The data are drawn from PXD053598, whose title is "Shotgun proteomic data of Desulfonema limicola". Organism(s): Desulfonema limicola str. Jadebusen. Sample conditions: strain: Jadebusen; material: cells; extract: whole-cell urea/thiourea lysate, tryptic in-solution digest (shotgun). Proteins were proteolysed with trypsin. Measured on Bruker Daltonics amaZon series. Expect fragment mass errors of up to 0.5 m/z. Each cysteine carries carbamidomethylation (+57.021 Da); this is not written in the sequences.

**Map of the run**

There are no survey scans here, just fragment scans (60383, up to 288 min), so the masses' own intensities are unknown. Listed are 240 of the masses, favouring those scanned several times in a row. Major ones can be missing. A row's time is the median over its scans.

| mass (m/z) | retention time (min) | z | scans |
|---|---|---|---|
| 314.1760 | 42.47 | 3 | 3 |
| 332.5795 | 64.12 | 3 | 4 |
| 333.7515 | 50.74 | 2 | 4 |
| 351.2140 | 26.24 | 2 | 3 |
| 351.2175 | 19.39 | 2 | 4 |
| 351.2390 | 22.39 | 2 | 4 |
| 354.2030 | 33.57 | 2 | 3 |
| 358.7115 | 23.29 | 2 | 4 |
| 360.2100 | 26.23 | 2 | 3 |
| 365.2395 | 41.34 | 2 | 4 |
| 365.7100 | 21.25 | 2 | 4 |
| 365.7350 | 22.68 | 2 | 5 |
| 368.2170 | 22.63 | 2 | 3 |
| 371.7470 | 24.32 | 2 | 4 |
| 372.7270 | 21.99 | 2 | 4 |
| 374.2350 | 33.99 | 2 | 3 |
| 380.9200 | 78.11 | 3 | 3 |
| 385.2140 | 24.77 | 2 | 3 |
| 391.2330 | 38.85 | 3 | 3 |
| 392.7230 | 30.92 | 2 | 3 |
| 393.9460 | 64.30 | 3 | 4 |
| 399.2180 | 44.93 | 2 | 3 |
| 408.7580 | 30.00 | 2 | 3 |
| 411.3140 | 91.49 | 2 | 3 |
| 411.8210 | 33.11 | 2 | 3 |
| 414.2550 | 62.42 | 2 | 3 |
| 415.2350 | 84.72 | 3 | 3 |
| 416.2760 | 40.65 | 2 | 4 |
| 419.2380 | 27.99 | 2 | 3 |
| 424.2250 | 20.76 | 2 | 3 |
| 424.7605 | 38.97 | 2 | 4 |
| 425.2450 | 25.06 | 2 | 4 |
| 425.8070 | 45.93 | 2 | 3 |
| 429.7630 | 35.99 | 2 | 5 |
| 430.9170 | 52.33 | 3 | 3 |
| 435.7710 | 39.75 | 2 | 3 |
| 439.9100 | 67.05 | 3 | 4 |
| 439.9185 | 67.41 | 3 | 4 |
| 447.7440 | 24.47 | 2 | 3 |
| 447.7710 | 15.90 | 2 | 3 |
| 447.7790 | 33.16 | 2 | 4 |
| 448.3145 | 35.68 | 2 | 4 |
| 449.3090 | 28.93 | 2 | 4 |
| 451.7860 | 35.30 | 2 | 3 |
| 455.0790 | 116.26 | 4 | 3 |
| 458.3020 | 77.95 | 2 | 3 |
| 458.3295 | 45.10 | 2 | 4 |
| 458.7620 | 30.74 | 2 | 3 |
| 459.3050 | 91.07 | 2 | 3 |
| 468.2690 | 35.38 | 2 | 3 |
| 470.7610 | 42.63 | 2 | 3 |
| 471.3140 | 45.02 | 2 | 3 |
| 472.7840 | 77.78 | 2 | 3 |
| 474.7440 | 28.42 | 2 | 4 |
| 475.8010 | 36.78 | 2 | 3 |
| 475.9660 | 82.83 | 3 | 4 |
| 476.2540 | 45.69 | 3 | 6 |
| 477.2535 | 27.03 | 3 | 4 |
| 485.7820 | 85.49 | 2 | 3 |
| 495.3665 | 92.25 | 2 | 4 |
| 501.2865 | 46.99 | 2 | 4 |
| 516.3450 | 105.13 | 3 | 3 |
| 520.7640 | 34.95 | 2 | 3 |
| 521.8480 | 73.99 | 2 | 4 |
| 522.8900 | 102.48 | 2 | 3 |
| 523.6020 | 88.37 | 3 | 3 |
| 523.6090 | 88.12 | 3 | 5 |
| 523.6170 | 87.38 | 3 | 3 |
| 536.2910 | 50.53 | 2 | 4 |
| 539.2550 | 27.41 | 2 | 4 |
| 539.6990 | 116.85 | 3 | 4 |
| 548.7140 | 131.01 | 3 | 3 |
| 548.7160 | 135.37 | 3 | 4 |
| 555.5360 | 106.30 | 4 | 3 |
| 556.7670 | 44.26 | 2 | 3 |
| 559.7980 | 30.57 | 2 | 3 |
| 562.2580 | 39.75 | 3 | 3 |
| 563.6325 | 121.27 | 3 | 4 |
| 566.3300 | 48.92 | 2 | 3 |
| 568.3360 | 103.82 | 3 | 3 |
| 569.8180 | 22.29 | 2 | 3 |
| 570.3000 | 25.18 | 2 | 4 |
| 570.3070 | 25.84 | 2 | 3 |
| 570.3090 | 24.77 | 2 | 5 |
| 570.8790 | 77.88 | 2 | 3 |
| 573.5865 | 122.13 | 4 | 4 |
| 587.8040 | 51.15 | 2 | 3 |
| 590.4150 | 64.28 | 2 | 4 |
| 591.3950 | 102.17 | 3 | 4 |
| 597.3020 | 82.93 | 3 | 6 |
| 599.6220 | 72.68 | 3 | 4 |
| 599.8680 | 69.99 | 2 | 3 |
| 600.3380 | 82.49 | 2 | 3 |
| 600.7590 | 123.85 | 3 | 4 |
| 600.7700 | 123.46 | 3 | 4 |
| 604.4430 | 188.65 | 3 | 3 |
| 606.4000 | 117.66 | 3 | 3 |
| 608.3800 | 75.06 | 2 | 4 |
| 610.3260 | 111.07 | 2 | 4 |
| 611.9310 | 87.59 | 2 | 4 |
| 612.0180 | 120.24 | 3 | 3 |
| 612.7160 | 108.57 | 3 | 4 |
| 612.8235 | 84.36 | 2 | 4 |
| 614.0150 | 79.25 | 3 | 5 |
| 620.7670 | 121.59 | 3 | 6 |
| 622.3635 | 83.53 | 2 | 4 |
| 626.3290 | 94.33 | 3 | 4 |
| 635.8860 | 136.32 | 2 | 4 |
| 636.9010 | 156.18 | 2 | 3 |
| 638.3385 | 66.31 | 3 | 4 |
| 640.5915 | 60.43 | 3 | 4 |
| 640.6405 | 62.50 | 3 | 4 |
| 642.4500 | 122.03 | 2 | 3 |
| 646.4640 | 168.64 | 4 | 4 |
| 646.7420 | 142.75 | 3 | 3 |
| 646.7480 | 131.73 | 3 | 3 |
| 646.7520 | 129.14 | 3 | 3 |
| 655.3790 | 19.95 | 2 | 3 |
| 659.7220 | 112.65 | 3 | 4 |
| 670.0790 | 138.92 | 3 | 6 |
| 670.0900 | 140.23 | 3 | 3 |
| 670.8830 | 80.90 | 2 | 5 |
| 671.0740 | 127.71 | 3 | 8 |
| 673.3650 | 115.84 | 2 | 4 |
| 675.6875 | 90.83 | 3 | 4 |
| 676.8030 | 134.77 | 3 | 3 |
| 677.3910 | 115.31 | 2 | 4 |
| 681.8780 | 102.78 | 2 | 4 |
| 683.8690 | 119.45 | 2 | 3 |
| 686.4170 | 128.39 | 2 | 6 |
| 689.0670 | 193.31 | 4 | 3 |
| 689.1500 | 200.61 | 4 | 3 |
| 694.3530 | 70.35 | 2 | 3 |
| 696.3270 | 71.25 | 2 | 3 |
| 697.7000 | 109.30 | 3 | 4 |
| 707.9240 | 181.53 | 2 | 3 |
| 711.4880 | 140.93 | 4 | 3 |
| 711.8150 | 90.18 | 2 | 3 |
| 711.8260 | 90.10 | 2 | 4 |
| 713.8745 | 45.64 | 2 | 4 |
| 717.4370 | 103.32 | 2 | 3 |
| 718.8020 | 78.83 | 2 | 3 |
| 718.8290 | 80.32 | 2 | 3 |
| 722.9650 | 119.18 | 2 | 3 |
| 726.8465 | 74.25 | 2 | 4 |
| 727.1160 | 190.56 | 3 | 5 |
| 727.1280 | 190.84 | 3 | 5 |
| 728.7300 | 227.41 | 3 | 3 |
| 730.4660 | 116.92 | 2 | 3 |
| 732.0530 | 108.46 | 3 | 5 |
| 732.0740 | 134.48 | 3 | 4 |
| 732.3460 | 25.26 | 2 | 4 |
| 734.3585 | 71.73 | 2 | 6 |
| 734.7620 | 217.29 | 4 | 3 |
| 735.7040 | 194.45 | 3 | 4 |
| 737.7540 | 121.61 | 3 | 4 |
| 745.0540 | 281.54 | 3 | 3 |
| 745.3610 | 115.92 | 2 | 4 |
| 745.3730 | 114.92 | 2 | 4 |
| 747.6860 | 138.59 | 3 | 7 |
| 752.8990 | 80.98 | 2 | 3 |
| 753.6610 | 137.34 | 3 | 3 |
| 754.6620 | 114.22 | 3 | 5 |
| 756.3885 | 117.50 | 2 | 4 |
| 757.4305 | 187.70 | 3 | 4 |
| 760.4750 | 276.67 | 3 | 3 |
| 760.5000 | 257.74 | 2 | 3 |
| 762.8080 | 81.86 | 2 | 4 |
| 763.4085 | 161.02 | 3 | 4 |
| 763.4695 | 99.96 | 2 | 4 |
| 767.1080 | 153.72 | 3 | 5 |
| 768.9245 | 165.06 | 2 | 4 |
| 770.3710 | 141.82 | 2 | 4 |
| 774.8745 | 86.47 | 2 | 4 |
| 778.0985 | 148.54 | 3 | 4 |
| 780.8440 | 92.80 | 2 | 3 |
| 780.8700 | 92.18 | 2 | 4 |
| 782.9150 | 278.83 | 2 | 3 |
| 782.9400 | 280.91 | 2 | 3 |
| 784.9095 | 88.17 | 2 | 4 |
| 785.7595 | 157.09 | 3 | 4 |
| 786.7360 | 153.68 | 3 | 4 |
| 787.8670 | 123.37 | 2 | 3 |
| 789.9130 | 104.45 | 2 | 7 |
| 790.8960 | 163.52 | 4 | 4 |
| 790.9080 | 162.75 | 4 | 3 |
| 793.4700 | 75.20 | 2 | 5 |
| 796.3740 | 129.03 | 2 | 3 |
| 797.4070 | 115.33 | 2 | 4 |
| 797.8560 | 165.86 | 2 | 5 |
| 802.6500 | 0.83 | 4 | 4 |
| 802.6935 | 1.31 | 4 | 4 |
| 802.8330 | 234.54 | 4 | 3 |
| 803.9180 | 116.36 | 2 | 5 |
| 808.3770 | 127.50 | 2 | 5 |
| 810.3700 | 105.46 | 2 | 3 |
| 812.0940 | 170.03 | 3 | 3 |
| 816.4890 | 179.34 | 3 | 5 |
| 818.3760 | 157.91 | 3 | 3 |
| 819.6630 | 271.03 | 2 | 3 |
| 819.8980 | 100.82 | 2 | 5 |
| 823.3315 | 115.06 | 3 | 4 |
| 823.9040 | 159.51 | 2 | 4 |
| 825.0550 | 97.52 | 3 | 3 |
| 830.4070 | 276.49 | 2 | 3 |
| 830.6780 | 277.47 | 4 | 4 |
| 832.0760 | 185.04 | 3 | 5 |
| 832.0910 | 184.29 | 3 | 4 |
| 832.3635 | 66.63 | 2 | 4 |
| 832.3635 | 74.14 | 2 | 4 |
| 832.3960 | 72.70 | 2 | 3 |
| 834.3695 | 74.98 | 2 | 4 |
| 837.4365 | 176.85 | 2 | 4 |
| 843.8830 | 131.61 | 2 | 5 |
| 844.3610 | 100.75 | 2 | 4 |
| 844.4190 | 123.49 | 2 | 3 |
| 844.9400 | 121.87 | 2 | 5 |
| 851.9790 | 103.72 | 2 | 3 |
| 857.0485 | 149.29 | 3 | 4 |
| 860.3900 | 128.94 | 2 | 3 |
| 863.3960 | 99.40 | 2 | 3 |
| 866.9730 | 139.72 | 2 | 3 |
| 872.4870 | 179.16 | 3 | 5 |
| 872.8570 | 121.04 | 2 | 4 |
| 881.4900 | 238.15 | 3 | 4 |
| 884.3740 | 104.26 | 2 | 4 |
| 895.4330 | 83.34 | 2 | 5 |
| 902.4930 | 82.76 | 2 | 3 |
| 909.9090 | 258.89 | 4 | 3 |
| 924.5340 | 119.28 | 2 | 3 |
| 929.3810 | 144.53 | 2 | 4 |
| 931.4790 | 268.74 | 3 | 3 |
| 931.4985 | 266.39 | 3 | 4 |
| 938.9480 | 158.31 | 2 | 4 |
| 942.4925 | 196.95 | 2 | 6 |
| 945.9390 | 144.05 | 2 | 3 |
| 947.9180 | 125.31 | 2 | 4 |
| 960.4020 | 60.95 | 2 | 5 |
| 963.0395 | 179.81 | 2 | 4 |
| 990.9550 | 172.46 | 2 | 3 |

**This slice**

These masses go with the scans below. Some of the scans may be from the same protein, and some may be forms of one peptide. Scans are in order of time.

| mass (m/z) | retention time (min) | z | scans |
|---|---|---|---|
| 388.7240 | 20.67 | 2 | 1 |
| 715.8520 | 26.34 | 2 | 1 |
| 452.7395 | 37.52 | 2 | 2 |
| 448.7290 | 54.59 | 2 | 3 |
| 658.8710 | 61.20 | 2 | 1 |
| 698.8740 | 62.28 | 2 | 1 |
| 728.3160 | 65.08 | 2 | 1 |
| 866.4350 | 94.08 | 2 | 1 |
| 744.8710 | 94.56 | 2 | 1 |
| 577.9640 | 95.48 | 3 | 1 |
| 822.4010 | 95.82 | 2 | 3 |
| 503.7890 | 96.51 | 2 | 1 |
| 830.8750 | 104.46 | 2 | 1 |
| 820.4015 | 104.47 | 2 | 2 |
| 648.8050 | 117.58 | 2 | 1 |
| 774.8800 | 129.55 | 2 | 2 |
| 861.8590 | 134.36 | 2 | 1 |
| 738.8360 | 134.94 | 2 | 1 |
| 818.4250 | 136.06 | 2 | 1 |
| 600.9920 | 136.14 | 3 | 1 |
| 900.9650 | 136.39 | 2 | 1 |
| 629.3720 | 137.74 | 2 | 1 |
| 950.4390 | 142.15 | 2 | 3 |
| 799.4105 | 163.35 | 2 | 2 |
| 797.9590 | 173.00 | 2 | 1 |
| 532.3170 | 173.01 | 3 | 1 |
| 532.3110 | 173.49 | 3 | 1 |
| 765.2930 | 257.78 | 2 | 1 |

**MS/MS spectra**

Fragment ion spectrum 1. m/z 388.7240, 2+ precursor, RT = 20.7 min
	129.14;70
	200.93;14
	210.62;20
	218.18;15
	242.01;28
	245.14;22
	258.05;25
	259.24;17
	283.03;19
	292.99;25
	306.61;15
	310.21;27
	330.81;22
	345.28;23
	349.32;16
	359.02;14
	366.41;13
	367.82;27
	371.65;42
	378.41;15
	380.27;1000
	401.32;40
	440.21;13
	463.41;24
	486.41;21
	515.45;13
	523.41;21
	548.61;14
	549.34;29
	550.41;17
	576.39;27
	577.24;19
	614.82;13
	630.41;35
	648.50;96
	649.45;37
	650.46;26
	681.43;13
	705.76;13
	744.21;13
Assignments: no ion series assigned
Best match: no reliable match

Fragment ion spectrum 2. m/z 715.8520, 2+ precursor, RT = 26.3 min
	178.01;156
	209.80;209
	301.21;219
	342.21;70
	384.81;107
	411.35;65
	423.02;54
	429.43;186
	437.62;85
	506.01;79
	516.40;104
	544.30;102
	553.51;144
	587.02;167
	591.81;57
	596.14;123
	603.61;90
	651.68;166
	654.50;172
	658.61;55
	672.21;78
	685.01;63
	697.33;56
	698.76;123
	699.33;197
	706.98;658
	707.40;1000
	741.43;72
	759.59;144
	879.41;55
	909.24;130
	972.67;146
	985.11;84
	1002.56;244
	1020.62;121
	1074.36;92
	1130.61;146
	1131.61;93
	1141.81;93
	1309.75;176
Assignments:
301.21: y3
411.35: y4-H2O
429.43: y4
544.30: y5
587.02: y11²⁺
651.68: y12²⁺
654.50: b6-H2O or y6-H2O
706.98: precursor-H2O²⁺
759.59: y7 or b7
972.67: y9
1002.56: b9
1130.61: b10
1131.61: b10 isotope
Best match: EEVTNVSQDKPGK
ID confidence: very strong
Other candidates: -

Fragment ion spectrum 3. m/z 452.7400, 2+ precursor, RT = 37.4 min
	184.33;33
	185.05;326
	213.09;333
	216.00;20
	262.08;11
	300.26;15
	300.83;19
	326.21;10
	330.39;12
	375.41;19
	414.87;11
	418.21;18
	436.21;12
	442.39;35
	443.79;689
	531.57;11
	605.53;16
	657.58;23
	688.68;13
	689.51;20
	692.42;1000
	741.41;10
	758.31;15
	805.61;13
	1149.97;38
Assignments:
185.05: a2
213.09: b2
443.79: precursor-H2O²⁺
692.42: y6
Best match: VISDDIDK
ID confidence: very strong
Other candidates: -

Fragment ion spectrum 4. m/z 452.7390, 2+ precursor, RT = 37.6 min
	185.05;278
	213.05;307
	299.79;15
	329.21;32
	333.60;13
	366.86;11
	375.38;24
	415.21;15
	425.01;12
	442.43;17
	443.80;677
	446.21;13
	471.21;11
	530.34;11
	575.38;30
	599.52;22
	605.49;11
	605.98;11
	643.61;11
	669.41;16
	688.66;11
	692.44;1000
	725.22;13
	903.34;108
Assignments:
185.05: a2
213.05: b2
375.38: y3
443.80: precursor-H2O²⁺
692.44: y6
Best match: VISDDIDK
ID confidence: very strong
Other candidates: -

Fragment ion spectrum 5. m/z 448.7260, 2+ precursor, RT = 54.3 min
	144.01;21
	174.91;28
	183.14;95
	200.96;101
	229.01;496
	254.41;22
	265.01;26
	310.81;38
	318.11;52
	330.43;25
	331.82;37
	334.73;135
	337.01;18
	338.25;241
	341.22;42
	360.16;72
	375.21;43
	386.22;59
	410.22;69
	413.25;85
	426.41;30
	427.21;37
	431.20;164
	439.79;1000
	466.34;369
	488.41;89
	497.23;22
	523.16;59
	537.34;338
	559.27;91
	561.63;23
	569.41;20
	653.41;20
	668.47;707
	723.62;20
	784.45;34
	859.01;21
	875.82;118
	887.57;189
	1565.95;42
Assignments:
200.96: a2
229.01: b2
334.73: y5²⁺
338.25: y2
360.16: b3
413.25: b4-H2O
431.20: b4
439.79: precursor-H2O²⁺
466.34: y3
537.34: y4
559.27: b5
668.47: y5
Best match: LDMAQYR
ID confidence: very strong
Other candidates: -

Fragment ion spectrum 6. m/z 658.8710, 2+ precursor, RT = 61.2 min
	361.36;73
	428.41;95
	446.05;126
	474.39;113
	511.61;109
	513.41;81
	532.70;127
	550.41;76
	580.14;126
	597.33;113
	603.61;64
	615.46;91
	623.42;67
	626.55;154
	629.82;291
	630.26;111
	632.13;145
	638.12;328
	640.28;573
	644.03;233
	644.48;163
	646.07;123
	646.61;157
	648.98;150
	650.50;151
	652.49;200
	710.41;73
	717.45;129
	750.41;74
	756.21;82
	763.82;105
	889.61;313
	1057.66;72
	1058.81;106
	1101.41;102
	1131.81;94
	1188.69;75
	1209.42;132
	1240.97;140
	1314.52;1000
Assignments:
361.36: y3
428.41: b4
474.39: y4
603.61: y5
630.26: y11²⁺
717.45: y6
889.61: y8
1057.66: b10
1131.81: y10
Best match: GKEITANEITIK
ID confidence: very strong
Other candidates: -

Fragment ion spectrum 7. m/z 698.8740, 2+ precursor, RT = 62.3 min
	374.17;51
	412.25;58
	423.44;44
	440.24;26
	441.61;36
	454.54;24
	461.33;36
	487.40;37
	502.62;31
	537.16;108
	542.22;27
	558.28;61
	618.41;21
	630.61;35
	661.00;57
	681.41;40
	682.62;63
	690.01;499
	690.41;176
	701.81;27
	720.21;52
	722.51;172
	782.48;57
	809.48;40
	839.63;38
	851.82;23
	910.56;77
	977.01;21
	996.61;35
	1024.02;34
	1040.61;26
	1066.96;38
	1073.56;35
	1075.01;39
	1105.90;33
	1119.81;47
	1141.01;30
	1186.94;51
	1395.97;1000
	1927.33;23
Assignments:
487.40: b4
537.16: y10²⁺
558.28: y6
690.01: precursor-H2O²⁺
782.48: y8
839.63: b7
910.56: y9
1073.56: y10
Best match: IPLYQSHGVASPK
ID confidence: very strong
Other candidates: -

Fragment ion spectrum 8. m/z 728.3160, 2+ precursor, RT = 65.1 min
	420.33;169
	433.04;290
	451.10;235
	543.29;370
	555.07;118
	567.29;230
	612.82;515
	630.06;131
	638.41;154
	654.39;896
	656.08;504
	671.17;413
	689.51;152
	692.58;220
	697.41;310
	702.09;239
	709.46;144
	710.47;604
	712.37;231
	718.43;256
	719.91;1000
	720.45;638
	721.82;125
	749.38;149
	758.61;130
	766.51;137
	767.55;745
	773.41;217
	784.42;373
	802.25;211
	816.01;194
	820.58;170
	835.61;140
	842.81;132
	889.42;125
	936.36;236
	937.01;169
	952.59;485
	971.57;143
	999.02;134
Assignments:
420.33: y3
543.29: b7-H2O
567.29: y4
612.82: y11²⁺
654.39: y5
689.51: b8
749.38: y6-H2O
767.55: y6
784.42: b9-H2O
802.25: b9
889.42: b10
952.59: y8
Best match: SGSSGQGQISFMNR
ID confidence: very strong
Other candidates: -

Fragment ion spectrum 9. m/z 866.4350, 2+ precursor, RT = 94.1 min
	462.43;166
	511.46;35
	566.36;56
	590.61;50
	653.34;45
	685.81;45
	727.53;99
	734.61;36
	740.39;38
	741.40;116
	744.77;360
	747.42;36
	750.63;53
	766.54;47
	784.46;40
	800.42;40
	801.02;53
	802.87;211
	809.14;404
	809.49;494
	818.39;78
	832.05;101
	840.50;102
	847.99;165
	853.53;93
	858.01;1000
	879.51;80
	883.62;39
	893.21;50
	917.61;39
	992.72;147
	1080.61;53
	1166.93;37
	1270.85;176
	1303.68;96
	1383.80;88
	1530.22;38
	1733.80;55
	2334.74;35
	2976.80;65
Assignments:
462.43: y4
566.36: b5
653.34: b6
740.39: y6
744.77: y13²⁺
766.54: b7
784.46: b14-H2O²⁺
809.14: y14²⁺
853.53: y7
879.51: b8
992.72: b9
1166.93: y10
1270.85: b11
1303.68: y11
Best match: DKGQHSLIIYDDLSK
ID confidence: very strong
Other candidates: -

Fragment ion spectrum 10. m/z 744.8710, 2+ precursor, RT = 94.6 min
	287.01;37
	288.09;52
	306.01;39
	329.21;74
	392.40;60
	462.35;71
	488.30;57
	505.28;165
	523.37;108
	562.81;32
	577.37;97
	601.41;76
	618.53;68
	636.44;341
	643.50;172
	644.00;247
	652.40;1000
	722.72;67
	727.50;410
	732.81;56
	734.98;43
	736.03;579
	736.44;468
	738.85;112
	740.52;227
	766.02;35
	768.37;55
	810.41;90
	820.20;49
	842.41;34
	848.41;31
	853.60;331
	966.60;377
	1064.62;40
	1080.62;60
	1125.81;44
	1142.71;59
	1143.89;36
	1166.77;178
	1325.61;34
Relative to scan 9, this peptide measures about 243.13 Da lighter. Recurring here: scan 9's y4, y6, y7 and y10. Moved by the same mass: scan 9's b7 to 523.37 (b5 here), b8 to 636.44 (b6 here).
Assignments:
392.40: b4-H2O
462.35: y4
505.28: b5-H2O
523.37: b5
577.37: y5
618.53: b6-H2O
636.44: b6
643.50: y11-H2O²⁺
652.40: y11²⁺
736.03: precursor-H2O²⁺
740.52: y6
853.60: y7
966.60: y8
1142.71: b10
1143.89: b10 isotope
1166.77: y10
1325.61: b12-NH3
Best match: GQHSLIIYDDLSK
ID confidence: very strong
Other candidates: -

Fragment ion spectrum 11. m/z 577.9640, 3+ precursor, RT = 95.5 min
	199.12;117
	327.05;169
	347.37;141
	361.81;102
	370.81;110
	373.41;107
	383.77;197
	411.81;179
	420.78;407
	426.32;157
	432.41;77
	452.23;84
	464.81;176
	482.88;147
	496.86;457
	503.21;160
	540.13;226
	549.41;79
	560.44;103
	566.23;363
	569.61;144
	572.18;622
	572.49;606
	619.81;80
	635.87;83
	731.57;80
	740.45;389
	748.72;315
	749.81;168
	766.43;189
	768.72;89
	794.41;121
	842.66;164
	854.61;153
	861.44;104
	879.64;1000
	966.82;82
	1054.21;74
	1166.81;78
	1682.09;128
Same neutral mass as scan 9, in a different charge state. Shared peaks include that scan's b5, b7, b8, y6 and y10.
Assignments:
327.05: b6²⁺
347.37: y3
370.81: y6²⁺
383.77: b7²⁺
496.86: b9²⁺
549.41: b5-NH3
560.44: y5-NH3
566.23: b5
569.61: b10-H2O²⁺
572.18: precursor-H2O³⁺
635.87: b11²⁺
740.45: y6
766.43: b7
879.64: b8
1166.81: y10
Best match: DKGQHSLIIYDDLSK
ID confidence: very strong
Other candidates: -

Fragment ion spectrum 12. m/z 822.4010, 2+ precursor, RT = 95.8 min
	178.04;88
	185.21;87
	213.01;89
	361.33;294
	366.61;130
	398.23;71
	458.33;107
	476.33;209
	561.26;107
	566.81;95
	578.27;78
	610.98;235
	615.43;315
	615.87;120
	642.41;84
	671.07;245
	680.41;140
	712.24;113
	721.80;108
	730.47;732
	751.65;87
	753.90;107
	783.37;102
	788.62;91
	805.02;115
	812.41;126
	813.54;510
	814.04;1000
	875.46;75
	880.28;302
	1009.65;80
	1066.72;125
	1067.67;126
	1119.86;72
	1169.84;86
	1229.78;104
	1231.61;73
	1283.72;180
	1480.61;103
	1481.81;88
Assignments:
185.21: b2
361.33: y3
398.23: b4-NH3
458.33: y4-H2O
476.33: y4
578.27: b5
615.43: y10²⁺
642.41: b11²⁺
671.07: y11-H2O²⁺
730.47: y12²⁺
751.65: y6
813.54: precursor-H2O²⁺
875.46: b8-H2O
880.28: y7
1009.65: y8
1066.72: y9
1229.78: y10
1283.72: b11
Best match: ALTEYGEEFKDTIK
ID confidence: very strong
Other candidates: -

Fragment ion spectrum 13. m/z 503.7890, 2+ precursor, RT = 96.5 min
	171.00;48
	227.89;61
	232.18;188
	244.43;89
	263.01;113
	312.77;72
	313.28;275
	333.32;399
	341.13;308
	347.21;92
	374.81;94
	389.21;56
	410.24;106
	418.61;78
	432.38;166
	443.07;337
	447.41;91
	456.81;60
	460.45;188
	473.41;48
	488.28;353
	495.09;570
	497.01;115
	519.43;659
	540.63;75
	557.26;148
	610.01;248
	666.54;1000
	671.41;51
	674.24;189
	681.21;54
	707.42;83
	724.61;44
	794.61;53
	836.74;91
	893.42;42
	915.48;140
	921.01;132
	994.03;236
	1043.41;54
Assignments:
171.00: b2
232.18: y2
313.28: a4
333.32: y3
341.13: b4
432.38: y4
447.41: y9²⁺
460.45: a5
488.28: b5
495.09: precursor-H2O²⁺
519.43: y5
557.26: b6-H2O
666.54: y6
836.74: y8
893.42: y9
Best match: IGGLFSVTGR
ID confidence: very strong
Other candidates: -

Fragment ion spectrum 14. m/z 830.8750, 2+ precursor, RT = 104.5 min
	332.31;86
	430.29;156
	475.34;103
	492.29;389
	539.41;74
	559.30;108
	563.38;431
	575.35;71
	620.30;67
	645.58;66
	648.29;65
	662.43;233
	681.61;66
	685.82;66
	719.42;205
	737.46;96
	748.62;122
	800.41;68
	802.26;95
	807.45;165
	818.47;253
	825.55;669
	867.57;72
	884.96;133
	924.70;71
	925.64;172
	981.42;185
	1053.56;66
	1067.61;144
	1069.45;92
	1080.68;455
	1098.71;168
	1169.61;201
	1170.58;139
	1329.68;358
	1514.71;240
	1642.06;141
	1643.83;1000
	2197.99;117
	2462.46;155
Assignments:
332.31: y3
430.29: b4
475.34: y4-NH3
492.29: y4
559.30: b5-H2O
563.38: y5
645.58: y6-NH3
662.43: y6
719.42: b6-H2O
737.46: b6
807.45: y7-H2O
818.47: b7-H2O
825.55: y7
924.70: y8
981.42: b8-H2O
1067.61: y9-NH3
1080.68: b9-H2O
1098.71: b9
1169.61: b10
1170.58: b10 isotope
1329.68: b11
1514.71: b13
Best match: NTDVFCVYVACGQK
ID confidence: very strong
Other candidates: -

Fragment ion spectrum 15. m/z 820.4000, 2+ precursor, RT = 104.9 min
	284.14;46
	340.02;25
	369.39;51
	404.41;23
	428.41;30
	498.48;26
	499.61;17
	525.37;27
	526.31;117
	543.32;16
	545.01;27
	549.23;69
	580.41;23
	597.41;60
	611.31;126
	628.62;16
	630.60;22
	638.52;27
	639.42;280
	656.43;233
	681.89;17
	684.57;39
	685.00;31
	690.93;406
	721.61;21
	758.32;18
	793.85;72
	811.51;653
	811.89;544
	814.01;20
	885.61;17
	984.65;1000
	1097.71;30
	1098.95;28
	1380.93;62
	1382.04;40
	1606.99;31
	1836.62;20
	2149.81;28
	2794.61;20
Assignments:
428.41: y4-NH3
525.37: b4-H2O
526.31: b4-NH3
543.32: b4
549.23: y10²⁺
630.60: y6
638.52: b5-H2O
639.42: b5-NH3
656.43: b5
690.93: y12²⁺
811.51: precursor-H2O²⁺
984.65: y9
1097.71: y10
1380.93: y12
1382.04: y12 isotope
Best match: QMPWIPEQGQQGIK
ID confidence: strong
Other candidates: -

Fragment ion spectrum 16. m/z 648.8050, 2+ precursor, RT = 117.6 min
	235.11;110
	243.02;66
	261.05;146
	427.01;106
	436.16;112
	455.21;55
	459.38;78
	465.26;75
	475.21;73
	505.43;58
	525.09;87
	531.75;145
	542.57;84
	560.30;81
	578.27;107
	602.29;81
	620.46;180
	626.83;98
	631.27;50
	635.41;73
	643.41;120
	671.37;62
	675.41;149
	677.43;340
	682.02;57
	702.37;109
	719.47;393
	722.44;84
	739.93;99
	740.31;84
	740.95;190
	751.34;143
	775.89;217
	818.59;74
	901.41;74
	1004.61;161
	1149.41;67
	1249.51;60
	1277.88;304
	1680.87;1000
Assignments:
261.05: y2
475.21: y8²⁺
505.43: y4
560.30: b5-H2O
578.27: b5
602.29: y5-H2O
620.46: y5
677.43: b6
702.37: y6-NH3
719.47: y6
818.59: y7
Best match: SMEMVVDMINK
ID confidence: very strong
Other candidates: -

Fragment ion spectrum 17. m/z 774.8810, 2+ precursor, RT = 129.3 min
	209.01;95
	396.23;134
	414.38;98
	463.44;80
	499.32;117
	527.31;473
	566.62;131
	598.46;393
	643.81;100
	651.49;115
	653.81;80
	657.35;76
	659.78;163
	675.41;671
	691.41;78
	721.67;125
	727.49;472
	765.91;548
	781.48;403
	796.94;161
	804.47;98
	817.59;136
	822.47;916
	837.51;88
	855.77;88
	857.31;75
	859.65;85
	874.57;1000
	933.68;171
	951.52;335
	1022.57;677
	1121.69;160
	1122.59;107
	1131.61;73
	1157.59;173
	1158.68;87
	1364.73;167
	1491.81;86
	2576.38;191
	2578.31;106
Assignments:
463.44: y4
499.32: a6
527.31: b6
598.46: b7
657.35: y6-H2O
675.41: y6
727.49: b8
765.91: precursor-H2O²⁺
804.47: y7-H2O
822.47: y7
874.57: b9
951.52: y8
1022.57: y9
1121.69: y10
1122.59: y10 isotope
1157.59: b12
1158.68: b12 isotope
Best match: DLAGAVAEFPDAMNK
ID confidence: very strong
Other candidates: -

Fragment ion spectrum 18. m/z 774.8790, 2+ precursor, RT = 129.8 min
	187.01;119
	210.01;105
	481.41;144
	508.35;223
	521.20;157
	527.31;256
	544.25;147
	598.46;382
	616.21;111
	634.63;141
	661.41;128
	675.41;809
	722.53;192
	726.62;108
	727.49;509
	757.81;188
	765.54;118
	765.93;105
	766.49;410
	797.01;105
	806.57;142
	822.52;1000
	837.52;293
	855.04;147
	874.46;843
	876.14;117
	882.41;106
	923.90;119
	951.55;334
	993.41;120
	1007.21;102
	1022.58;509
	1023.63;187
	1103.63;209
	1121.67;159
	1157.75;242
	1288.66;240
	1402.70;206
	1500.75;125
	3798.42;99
Same precursor as scan 17. The peaks in common include scan 17's b8, b9, b12, y6, y7, y8, y9 and y10.
Assignments:
527.31: b6
598.46: b7
675.41: y6
727.49: b8
765.93: precursor-H2O²⁺
822.52: y7
874.46: b9
951.55: y8
1022.58: y9
1023.63: y9 isotope
1103.63: y10-H2O
1121.67: y10
1157.75: b12
1288.66: b13
1402.70: b14
Best match: DLAGAVAEFPDAMNK
ID confidence: very strong
Other candidates: -

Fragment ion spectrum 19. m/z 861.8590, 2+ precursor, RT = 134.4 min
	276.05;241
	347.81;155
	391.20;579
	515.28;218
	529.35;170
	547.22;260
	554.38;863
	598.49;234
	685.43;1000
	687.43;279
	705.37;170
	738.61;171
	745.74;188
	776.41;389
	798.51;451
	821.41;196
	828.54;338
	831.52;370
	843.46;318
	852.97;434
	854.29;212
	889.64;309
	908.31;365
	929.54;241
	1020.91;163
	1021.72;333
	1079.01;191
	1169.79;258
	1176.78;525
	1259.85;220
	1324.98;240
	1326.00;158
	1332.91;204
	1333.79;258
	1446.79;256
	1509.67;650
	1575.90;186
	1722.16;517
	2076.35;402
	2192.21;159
Assignments:
276.05: y2
391.20: y3
529.35: b5-H2O
547.22: b5
554.38: y4
685.43: y5
776.41: b7-H2O
798.51: y6
852.97: precursor-H2O²⁺
929.54: y7
1169.79: b10
1176.78: y9
1332.91: b11
Best match: TLNAFSCMIMYDEK
ID confidence: very strong
Other candidates: -

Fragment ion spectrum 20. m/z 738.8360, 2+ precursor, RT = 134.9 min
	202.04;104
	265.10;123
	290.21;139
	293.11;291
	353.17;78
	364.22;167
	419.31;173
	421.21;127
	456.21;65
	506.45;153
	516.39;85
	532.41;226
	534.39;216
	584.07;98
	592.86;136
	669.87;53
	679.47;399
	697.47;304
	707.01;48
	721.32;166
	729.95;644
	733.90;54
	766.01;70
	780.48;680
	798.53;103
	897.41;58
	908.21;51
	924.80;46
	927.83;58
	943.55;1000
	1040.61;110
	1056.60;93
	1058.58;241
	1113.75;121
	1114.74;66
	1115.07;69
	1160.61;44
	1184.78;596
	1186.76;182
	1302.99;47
Assignments:
265.10: a2
290.21: y2
293.11: b2
364.22: b3
419.31: y3
421.21: b4
506.45: a5
516.39: b5-H2O
532.41: y4
534.39: b5
584.07: y10-H2O²⁺
592.86: y10²⁺
679.47: y5
697.47: b6
729.95: precursor-H2O²⁺
780.48: y6
798.53: b7
943.55: y7
1040.61: b9-H2O
1056.60: y8
1058.58: b9
1113.75: y9
1114.74: y9 isotope
1184.78: y10
Best match: YEAGLYTFLEDR
ID confidence: very strong
Other candidates: -

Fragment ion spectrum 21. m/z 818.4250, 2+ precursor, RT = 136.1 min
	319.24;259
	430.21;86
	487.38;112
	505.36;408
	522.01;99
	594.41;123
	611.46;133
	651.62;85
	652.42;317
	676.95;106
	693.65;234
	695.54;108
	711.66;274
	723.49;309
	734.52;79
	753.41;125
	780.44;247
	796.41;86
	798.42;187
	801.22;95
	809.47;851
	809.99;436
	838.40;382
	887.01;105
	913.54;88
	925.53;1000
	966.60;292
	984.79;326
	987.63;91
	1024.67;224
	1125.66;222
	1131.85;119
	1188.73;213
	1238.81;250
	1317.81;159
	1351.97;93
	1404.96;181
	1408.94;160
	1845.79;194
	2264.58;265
Assignments:
319.24: y3
430.21: y4-H2O
487.38: y5-H2O
505.36: y5
594.41: b6-H2O
652.42: y6
693.65: b7-H2O
711.66: b7
723.49: y7
780.44: b8-H2O
798.42: b8
809.47: precursor-H2O²⁺
838.40: y8
913.54: b9
925.53: y9
966.60: b10-H2O
984.79: b10
1024.67: y10
1125.66: y11
1131.85: b11
1188.73: b12
1238.81: y12
1317.81: b13
1351.97: y13
1404.96: b14
1408.94: y14
Best match: NIGILTVSDAFGESGR
ID confidence: very strong
Other candidates: -

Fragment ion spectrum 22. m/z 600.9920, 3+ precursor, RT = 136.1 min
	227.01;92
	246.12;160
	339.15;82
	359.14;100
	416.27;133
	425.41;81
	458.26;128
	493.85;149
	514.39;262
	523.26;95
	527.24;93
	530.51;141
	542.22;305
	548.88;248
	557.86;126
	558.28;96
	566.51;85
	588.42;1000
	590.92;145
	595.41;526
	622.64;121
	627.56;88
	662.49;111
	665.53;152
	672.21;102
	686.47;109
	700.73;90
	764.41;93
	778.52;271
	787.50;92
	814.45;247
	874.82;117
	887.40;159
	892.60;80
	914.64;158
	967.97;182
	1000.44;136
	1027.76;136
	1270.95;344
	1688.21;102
Assignments:
246.12: y2
359.14: y3
416.27: y4
493.85: y10²⁺
514.39: b10²⁺ or y5-NH3
548.88: b11-H2O²⁺
557.86: b11²⁺
558.28: b5
588.42: y6
595.41: precursor-H2O³⁺
622.64: y13²⁺
887.40: y9
914.64: b9
1027.76: b10
1270.95: b13
Best match: VELSETGVVLSVGDGIAR
ID confidence: very strong
Other candidates: -

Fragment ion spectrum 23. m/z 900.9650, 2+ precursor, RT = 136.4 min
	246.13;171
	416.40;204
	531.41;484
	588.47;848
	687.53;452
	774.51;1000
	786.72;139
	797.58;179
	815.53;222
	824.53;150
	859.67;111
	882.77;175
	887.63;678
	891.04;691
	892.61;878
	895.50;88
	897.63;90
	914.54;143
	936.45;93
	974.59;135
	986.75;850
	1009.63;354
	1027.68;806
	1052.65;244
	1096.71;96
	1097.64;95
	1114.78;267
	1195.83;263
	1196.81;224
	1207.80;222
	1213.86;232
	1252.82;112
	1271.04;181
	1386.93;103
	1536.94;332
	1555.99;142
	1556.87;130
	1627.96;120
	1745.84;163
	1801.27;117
Same neutral mass as scan 22, at another charge and at about the same time. Shared peaks include that scan's b9, b10, y2, y4, y6 and y9.
Assignments:
246.13: y2
416.40: y4
531.41: y5
588.47: y6
687.53: y7
774.51: y8
797.58: b8-H2O
815.53: b8
887.63: y9
897.63: b9-NH3
914.54: b9
986.75: y10
1009.63: b10-H2O
1027.68: b10
1096.71: b11-H2O
1114.78: b11
1195.83: b12-H2O
1196.81: b12-H2O isotope
1213.86: b12
1252.82: b13-H2O
1555.99: b16
1556.87: b16 isotope
Best match: VELSETGVVLSVGDGIAR
ID confidence: very strong
Other candidates: -

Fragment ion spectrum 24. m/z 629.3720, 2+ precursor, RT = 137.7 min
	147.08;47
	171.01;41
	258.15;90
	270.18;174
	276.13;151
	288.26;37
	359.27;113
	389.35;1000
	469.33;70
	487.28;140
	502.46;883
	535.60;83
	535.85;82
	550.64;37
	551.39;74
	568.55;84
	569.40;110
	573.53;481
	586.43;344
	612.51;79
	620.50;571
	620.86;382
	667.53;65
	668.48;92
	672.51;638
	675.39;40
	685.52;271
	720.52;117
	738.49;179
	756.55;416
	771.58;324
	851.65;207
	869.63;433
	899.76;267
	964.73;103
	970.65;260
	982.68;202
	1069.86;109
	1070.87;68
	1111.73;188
Assignments:
147.08: y1
258.15: y2-H2O
270.18: b3-H2O
276.13: y2
288.26: b3
359.27: b4
389.35: y3
469.33: b5-H2O
487.28: b5
502.46: y4
535.60: y10²⁺
568.55: b6-H2O
569.40: b6-NH3
573.53: y5
586.43: b6
620.50: precursor-H2O²⁺
667.53: b7-H2O
668.48: b7-NH3
672.51: y6
685.52: b7
738.49: b8-H2O
756.55: b8
771.58: y7
851.65: b9-H2O
869.63: b9
899.76: y8
964.73: b10-H2O
970.65: y9
982.68: b10
1069.86: y10
1070.87: y10 isotope
1111.73: b11
Best match: STVAQVVAILEK
ID confidence: very strong
Other candidates: -

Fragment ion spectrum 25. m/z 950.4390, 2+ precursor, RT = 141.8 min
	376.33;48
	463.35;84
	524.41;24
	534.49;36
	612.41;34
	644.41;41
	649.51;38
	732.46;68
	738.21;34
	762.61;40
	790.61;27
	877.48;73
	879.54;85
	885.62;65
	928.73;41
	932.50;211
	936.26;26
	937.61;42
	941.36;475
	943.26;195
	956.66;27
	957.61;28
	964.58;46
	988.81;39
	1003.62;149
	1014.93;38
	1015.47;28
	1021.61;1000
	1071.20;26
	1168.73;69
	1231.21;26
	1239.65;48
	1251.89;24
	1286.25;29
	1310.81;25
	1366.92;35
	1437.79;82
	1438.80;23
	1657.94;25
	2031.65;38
Assignments:
376.33: y3
463.35: y4
534.49: y5
644.41: b6-NH3
649.51: y6
732.46: b7
762.61: y7
877.48: y8
879.54: b8
941.36: precursor-H2O²⁺
964.58: y9
1003.62: y10-H2O
1021.61: y10
1168.73: y11
1239.65: y12
1251.89: b12
1310.81: y13
1366.92: b13
1437.79: b14
1438.80: b14 isotope
1657.94: y16
Best match: ELEAFAAFGSDLDASTQK
ID confidence: very strong
Other candidates: -

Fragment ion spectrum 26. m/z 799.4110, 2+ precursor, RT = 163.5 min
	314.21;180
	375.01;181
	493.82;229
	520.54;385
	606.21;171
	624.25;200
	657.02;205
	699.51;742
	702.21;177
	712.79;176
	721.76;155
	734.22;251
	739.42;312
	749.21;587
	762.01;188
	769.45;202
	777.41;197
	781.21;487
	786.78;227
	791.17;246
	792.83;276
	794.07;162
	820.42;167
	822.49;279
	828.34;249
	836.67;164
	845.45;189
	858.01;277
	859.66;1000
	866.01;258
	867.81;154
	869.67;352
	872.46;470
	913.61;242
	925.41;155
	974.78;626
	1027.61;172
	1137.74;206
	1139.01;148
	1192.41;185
Assignments:
314.21: b3-H2O
520.54: y4
606.21: b5-H2O
624.25: b5
699.51: y11²⁺
739.42: b6
836.67: b7
859.66: y7
974.78: y8
1137.74: y9
Best match: LSMEYDPEILIFK
ID confidence: very strong
Other candidates: -

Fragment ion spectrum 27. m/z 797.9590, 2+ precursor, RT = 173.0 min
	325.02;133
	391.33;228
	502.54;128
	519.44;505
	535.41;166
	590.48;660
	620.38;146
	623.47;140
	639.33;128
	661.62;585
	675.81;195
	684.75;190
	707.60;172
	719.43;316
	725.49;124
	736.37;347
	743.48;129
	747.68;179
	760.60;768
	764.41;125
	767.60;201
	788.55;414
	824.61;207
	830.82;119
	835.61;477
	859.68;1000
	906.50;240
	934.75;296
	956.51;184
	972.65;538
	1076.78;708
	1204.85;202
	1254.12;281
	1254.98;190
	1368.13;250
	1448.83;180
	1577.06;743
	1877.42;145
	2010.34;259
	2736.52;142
Assignments:
391.33: y3
502.54: y4-NH3
519.44: y4
535.41: b5-NH3
590.48: y5
623.47: b6
661.62: y6
684.75: y13²⁺
743.48: y7-NH3
760.60: y7
788.55: precursor-H2O²⁺
835.61: b8
859.68: y8
934.75: b9
972.65: y9
1076.78: b11
1204.85: b12
1368.13: y13
1448.83: b14
Best match: VQNPLALVVAAQIMK
ID confidence: very strong
Other candidates: -

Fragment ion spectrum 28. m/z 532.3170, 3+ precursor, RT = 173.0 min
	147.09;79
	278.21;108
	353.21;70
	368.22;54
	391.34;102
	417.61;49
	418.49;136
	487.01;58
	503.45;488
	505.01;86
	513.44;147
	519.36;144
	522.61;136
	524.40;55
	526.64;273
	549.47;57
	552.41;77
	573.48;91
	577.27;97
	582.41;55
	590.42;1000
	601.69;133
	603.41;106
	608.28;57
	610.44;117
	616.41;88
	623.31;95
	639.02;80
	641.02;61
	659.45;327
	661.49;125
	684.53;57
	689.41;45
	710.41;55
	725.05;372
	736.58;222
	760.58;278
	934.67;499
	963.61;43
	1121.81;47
Same neutral mass as scan 27, in a different charge state and at about the same time. Shared peaks include scan 27's b6, b9, y3, y4, y5, y6, y7 and y13²⁺.
Assignments:
147.09: y1
278.21: y2
391.34: y3
418.49: b8²⁺
487.01: y9²⁺
503.45: b10²⁺
519.36: y4
522.61: y10²⁺
524.40: a5
526.64: precursor-H2O³⁺
552.41: b5
573.48: y5-NH3
590.42: y5
623.31: b6
659.45: b13²⁺
661.49: y6
684.53: y13²⁺
725.05: b14²⁺
736.58: b7
760.58: y7
934.67: b9
Best match: VQNPLALVVAAQIMK
ID confidence: very strong
Other candidates: -

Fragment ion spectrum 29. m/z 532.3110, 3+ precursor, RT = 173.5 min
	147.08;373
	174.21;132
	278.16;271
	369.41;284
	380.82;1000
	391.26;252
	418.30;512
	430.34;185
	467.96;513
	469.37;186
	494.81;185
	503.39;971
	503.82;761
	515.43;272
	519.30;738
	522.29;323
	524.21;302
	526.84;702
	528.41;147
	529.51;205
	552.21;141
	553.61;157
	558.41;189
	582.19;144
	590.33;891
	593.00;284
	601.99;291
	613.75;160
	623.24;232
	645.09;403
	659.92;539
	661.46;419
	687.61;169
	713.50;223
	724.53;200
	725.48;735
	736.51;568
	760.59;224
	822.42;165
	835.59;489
The same neutral mass as scan 27, in a different charge state and at about the same time. Shared peaks include scan 27's b6, b8, y3, y4, y5, y6 and y7.
Assignments:
147.08: y1
278.16: y2
380.82: y7²⁺
391.26: y3
418.30: b8²⁺
430.34: y8²⁺
467.96: b9²⁺
503.39: b10²⁺
519.30: y4
522.29: y10²⁺
552.21: b5
590.33: y5
623.24: b6
661.46: y6
736.51: b7
760.59: y7
835.59: b8
Best match: VQNPLALVVAAQIMK
ID confidence: very strong
Other candidates: -

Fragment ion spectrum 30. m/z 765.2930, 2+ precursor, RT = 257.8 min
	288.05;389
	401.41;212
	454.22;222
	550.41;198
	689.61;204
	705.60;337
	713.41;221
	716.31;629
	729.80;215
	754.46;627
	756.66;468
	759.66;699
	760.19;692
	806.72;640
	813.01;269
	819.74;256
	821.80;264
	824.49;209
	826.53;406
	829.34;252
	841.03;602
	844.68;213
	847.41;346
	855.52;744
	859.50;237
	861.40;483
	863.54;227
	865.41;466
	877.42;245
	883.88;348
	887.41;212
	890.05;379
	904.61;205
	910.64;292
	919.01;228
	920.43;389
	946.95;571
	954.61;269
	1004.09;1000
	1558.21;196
Assignments: no ion series assigned
Best match: unknown

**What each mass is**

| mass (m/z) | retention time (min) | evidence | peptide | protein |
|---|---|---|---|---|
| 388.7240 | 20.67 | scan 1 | unknown | - |
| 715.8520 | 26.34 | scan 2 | EEVTNVSQDKPGK | Pre-peptidase C-terminal domain-containing protein (A0A975GHN1) |
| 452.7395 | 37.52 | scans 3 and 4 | VISDDIDK | atpA |
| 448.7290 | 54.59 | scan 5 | LDMAQYR | atpA |
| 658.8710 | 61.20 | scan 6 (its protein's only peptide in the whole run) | GKEITANEITIK | DUF917 (A0A975B897) (rests on one peptide) |
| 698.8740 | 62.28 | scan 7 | IPLYQSHGVASPK | Leucine-binding domain-containing protein (A0A975GGK8) |
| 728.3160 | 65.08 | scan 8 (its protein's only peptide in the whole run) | SGSSGQGQISFMNR | TerD domain-containing protein (A0A975B8H6) (rests on one peptide) |
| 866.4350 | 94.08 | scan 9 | DKGQHSLIIYDDLSK | atpA |
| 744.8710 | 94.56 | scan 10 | GQHSLIIYDDLSK | atpA |
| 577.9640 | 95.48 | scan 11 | DKGQHSLIIYDDLSK | atpA |
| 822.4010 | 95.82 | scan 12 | ALTEYGEEFKDTIK | atpA |
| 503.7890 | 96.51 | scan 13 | IGGLFSVTGR | Leucine-binding domain-containing protein (A0A975GGK8) |
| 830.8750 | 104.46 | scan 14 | NTDVFCVYVACGQK | atpA |
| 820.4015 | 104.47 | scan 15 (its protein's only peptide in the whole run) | QMPWIPEQGQQGIK | Uncharacterized protein (A0A975GH63) (rests on one peptide) |
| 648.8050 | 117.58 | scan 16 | SMEMVVDMINK | Leucine-binding domain-containing protein (A0A975GGK8) |
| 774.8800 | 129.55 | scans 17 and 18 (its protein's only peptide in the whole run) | DLAGAVAEFPDAMNK | Cytoplasmic protein (A0A975B6I3) (rests on one peptide) |
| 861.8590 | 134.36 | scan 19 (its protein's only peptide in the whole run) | TLNAFSCMIMYDEK | Carbohydrate-binding domain-containing protein (A0A975B4B1) (rests on one peptide) |
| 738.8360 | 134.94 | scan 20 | YEAGLYTFLEDR | atpA |
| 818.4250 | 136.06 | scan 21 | NIGILTVSDAFGESGR | Leucine-binding domain-containing protein (A0A975GGK8) |
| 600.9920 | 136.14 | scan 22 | VELSETGVVLSVGDGIAR | atpA |
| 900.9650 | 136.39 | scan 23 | VELSETGVVLSVGDGIAR | atpA |
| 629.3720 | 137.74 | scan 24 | STVAQVVAILEK | atpA |
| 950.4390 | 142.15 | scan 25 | ELEAFAAFGSDLDASTQK | atpA |
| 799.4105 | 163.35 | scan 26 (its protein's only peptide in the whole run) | LSMEYDPEILIFK | Cohesin domain-containing protein (A0A975B842) (rests on one peptide) |
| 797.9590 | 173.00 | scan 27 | VQNPLALVVAAQIMK | Pre-peptidase C-terminal domain-containing protein (A0A975GHN1) |
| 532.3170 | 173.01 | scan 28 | VQNPLALVVAAQIMK | Pre-peptidase C-terminal domain-containing protein (A0A975GHN1) |
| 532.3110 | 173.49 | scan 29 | VQNPLALVVAAQIMK | Pre-peptidase C-terminal domain-containing protein (A0A975GHN1) |
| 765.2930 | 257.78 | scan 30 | unknown | - |

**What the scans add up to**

- Scans 2, 27, 28 and 29: 2 peptides of Pre-peptidase C-terminal domain-containing protein (dnl_40510, A0A975GHN1). These scans cover residues 25-37 and 61-75 of its 234 residues.
- Scans 3, 4, 5, 9, 10, 11, 12, 14, 20, 22, 23, 24 and 25: 10 peptides of ATP synthase subunit alpha (atpA, A0A975GEX2). These scans cover residues 23-40, 188-201, 203-214, 251-265, 384-408, 456-467, 480-487 and 492-505 of its 505 residues.
- Scans 7, 13, 16 and 21: 4 peptides of Leucine-binding domain-containing protein (dnl_27490, A0A975GGK8). These scans cover residues 32-41, 52-62, 166-181 and 246-258 of its 382 residues.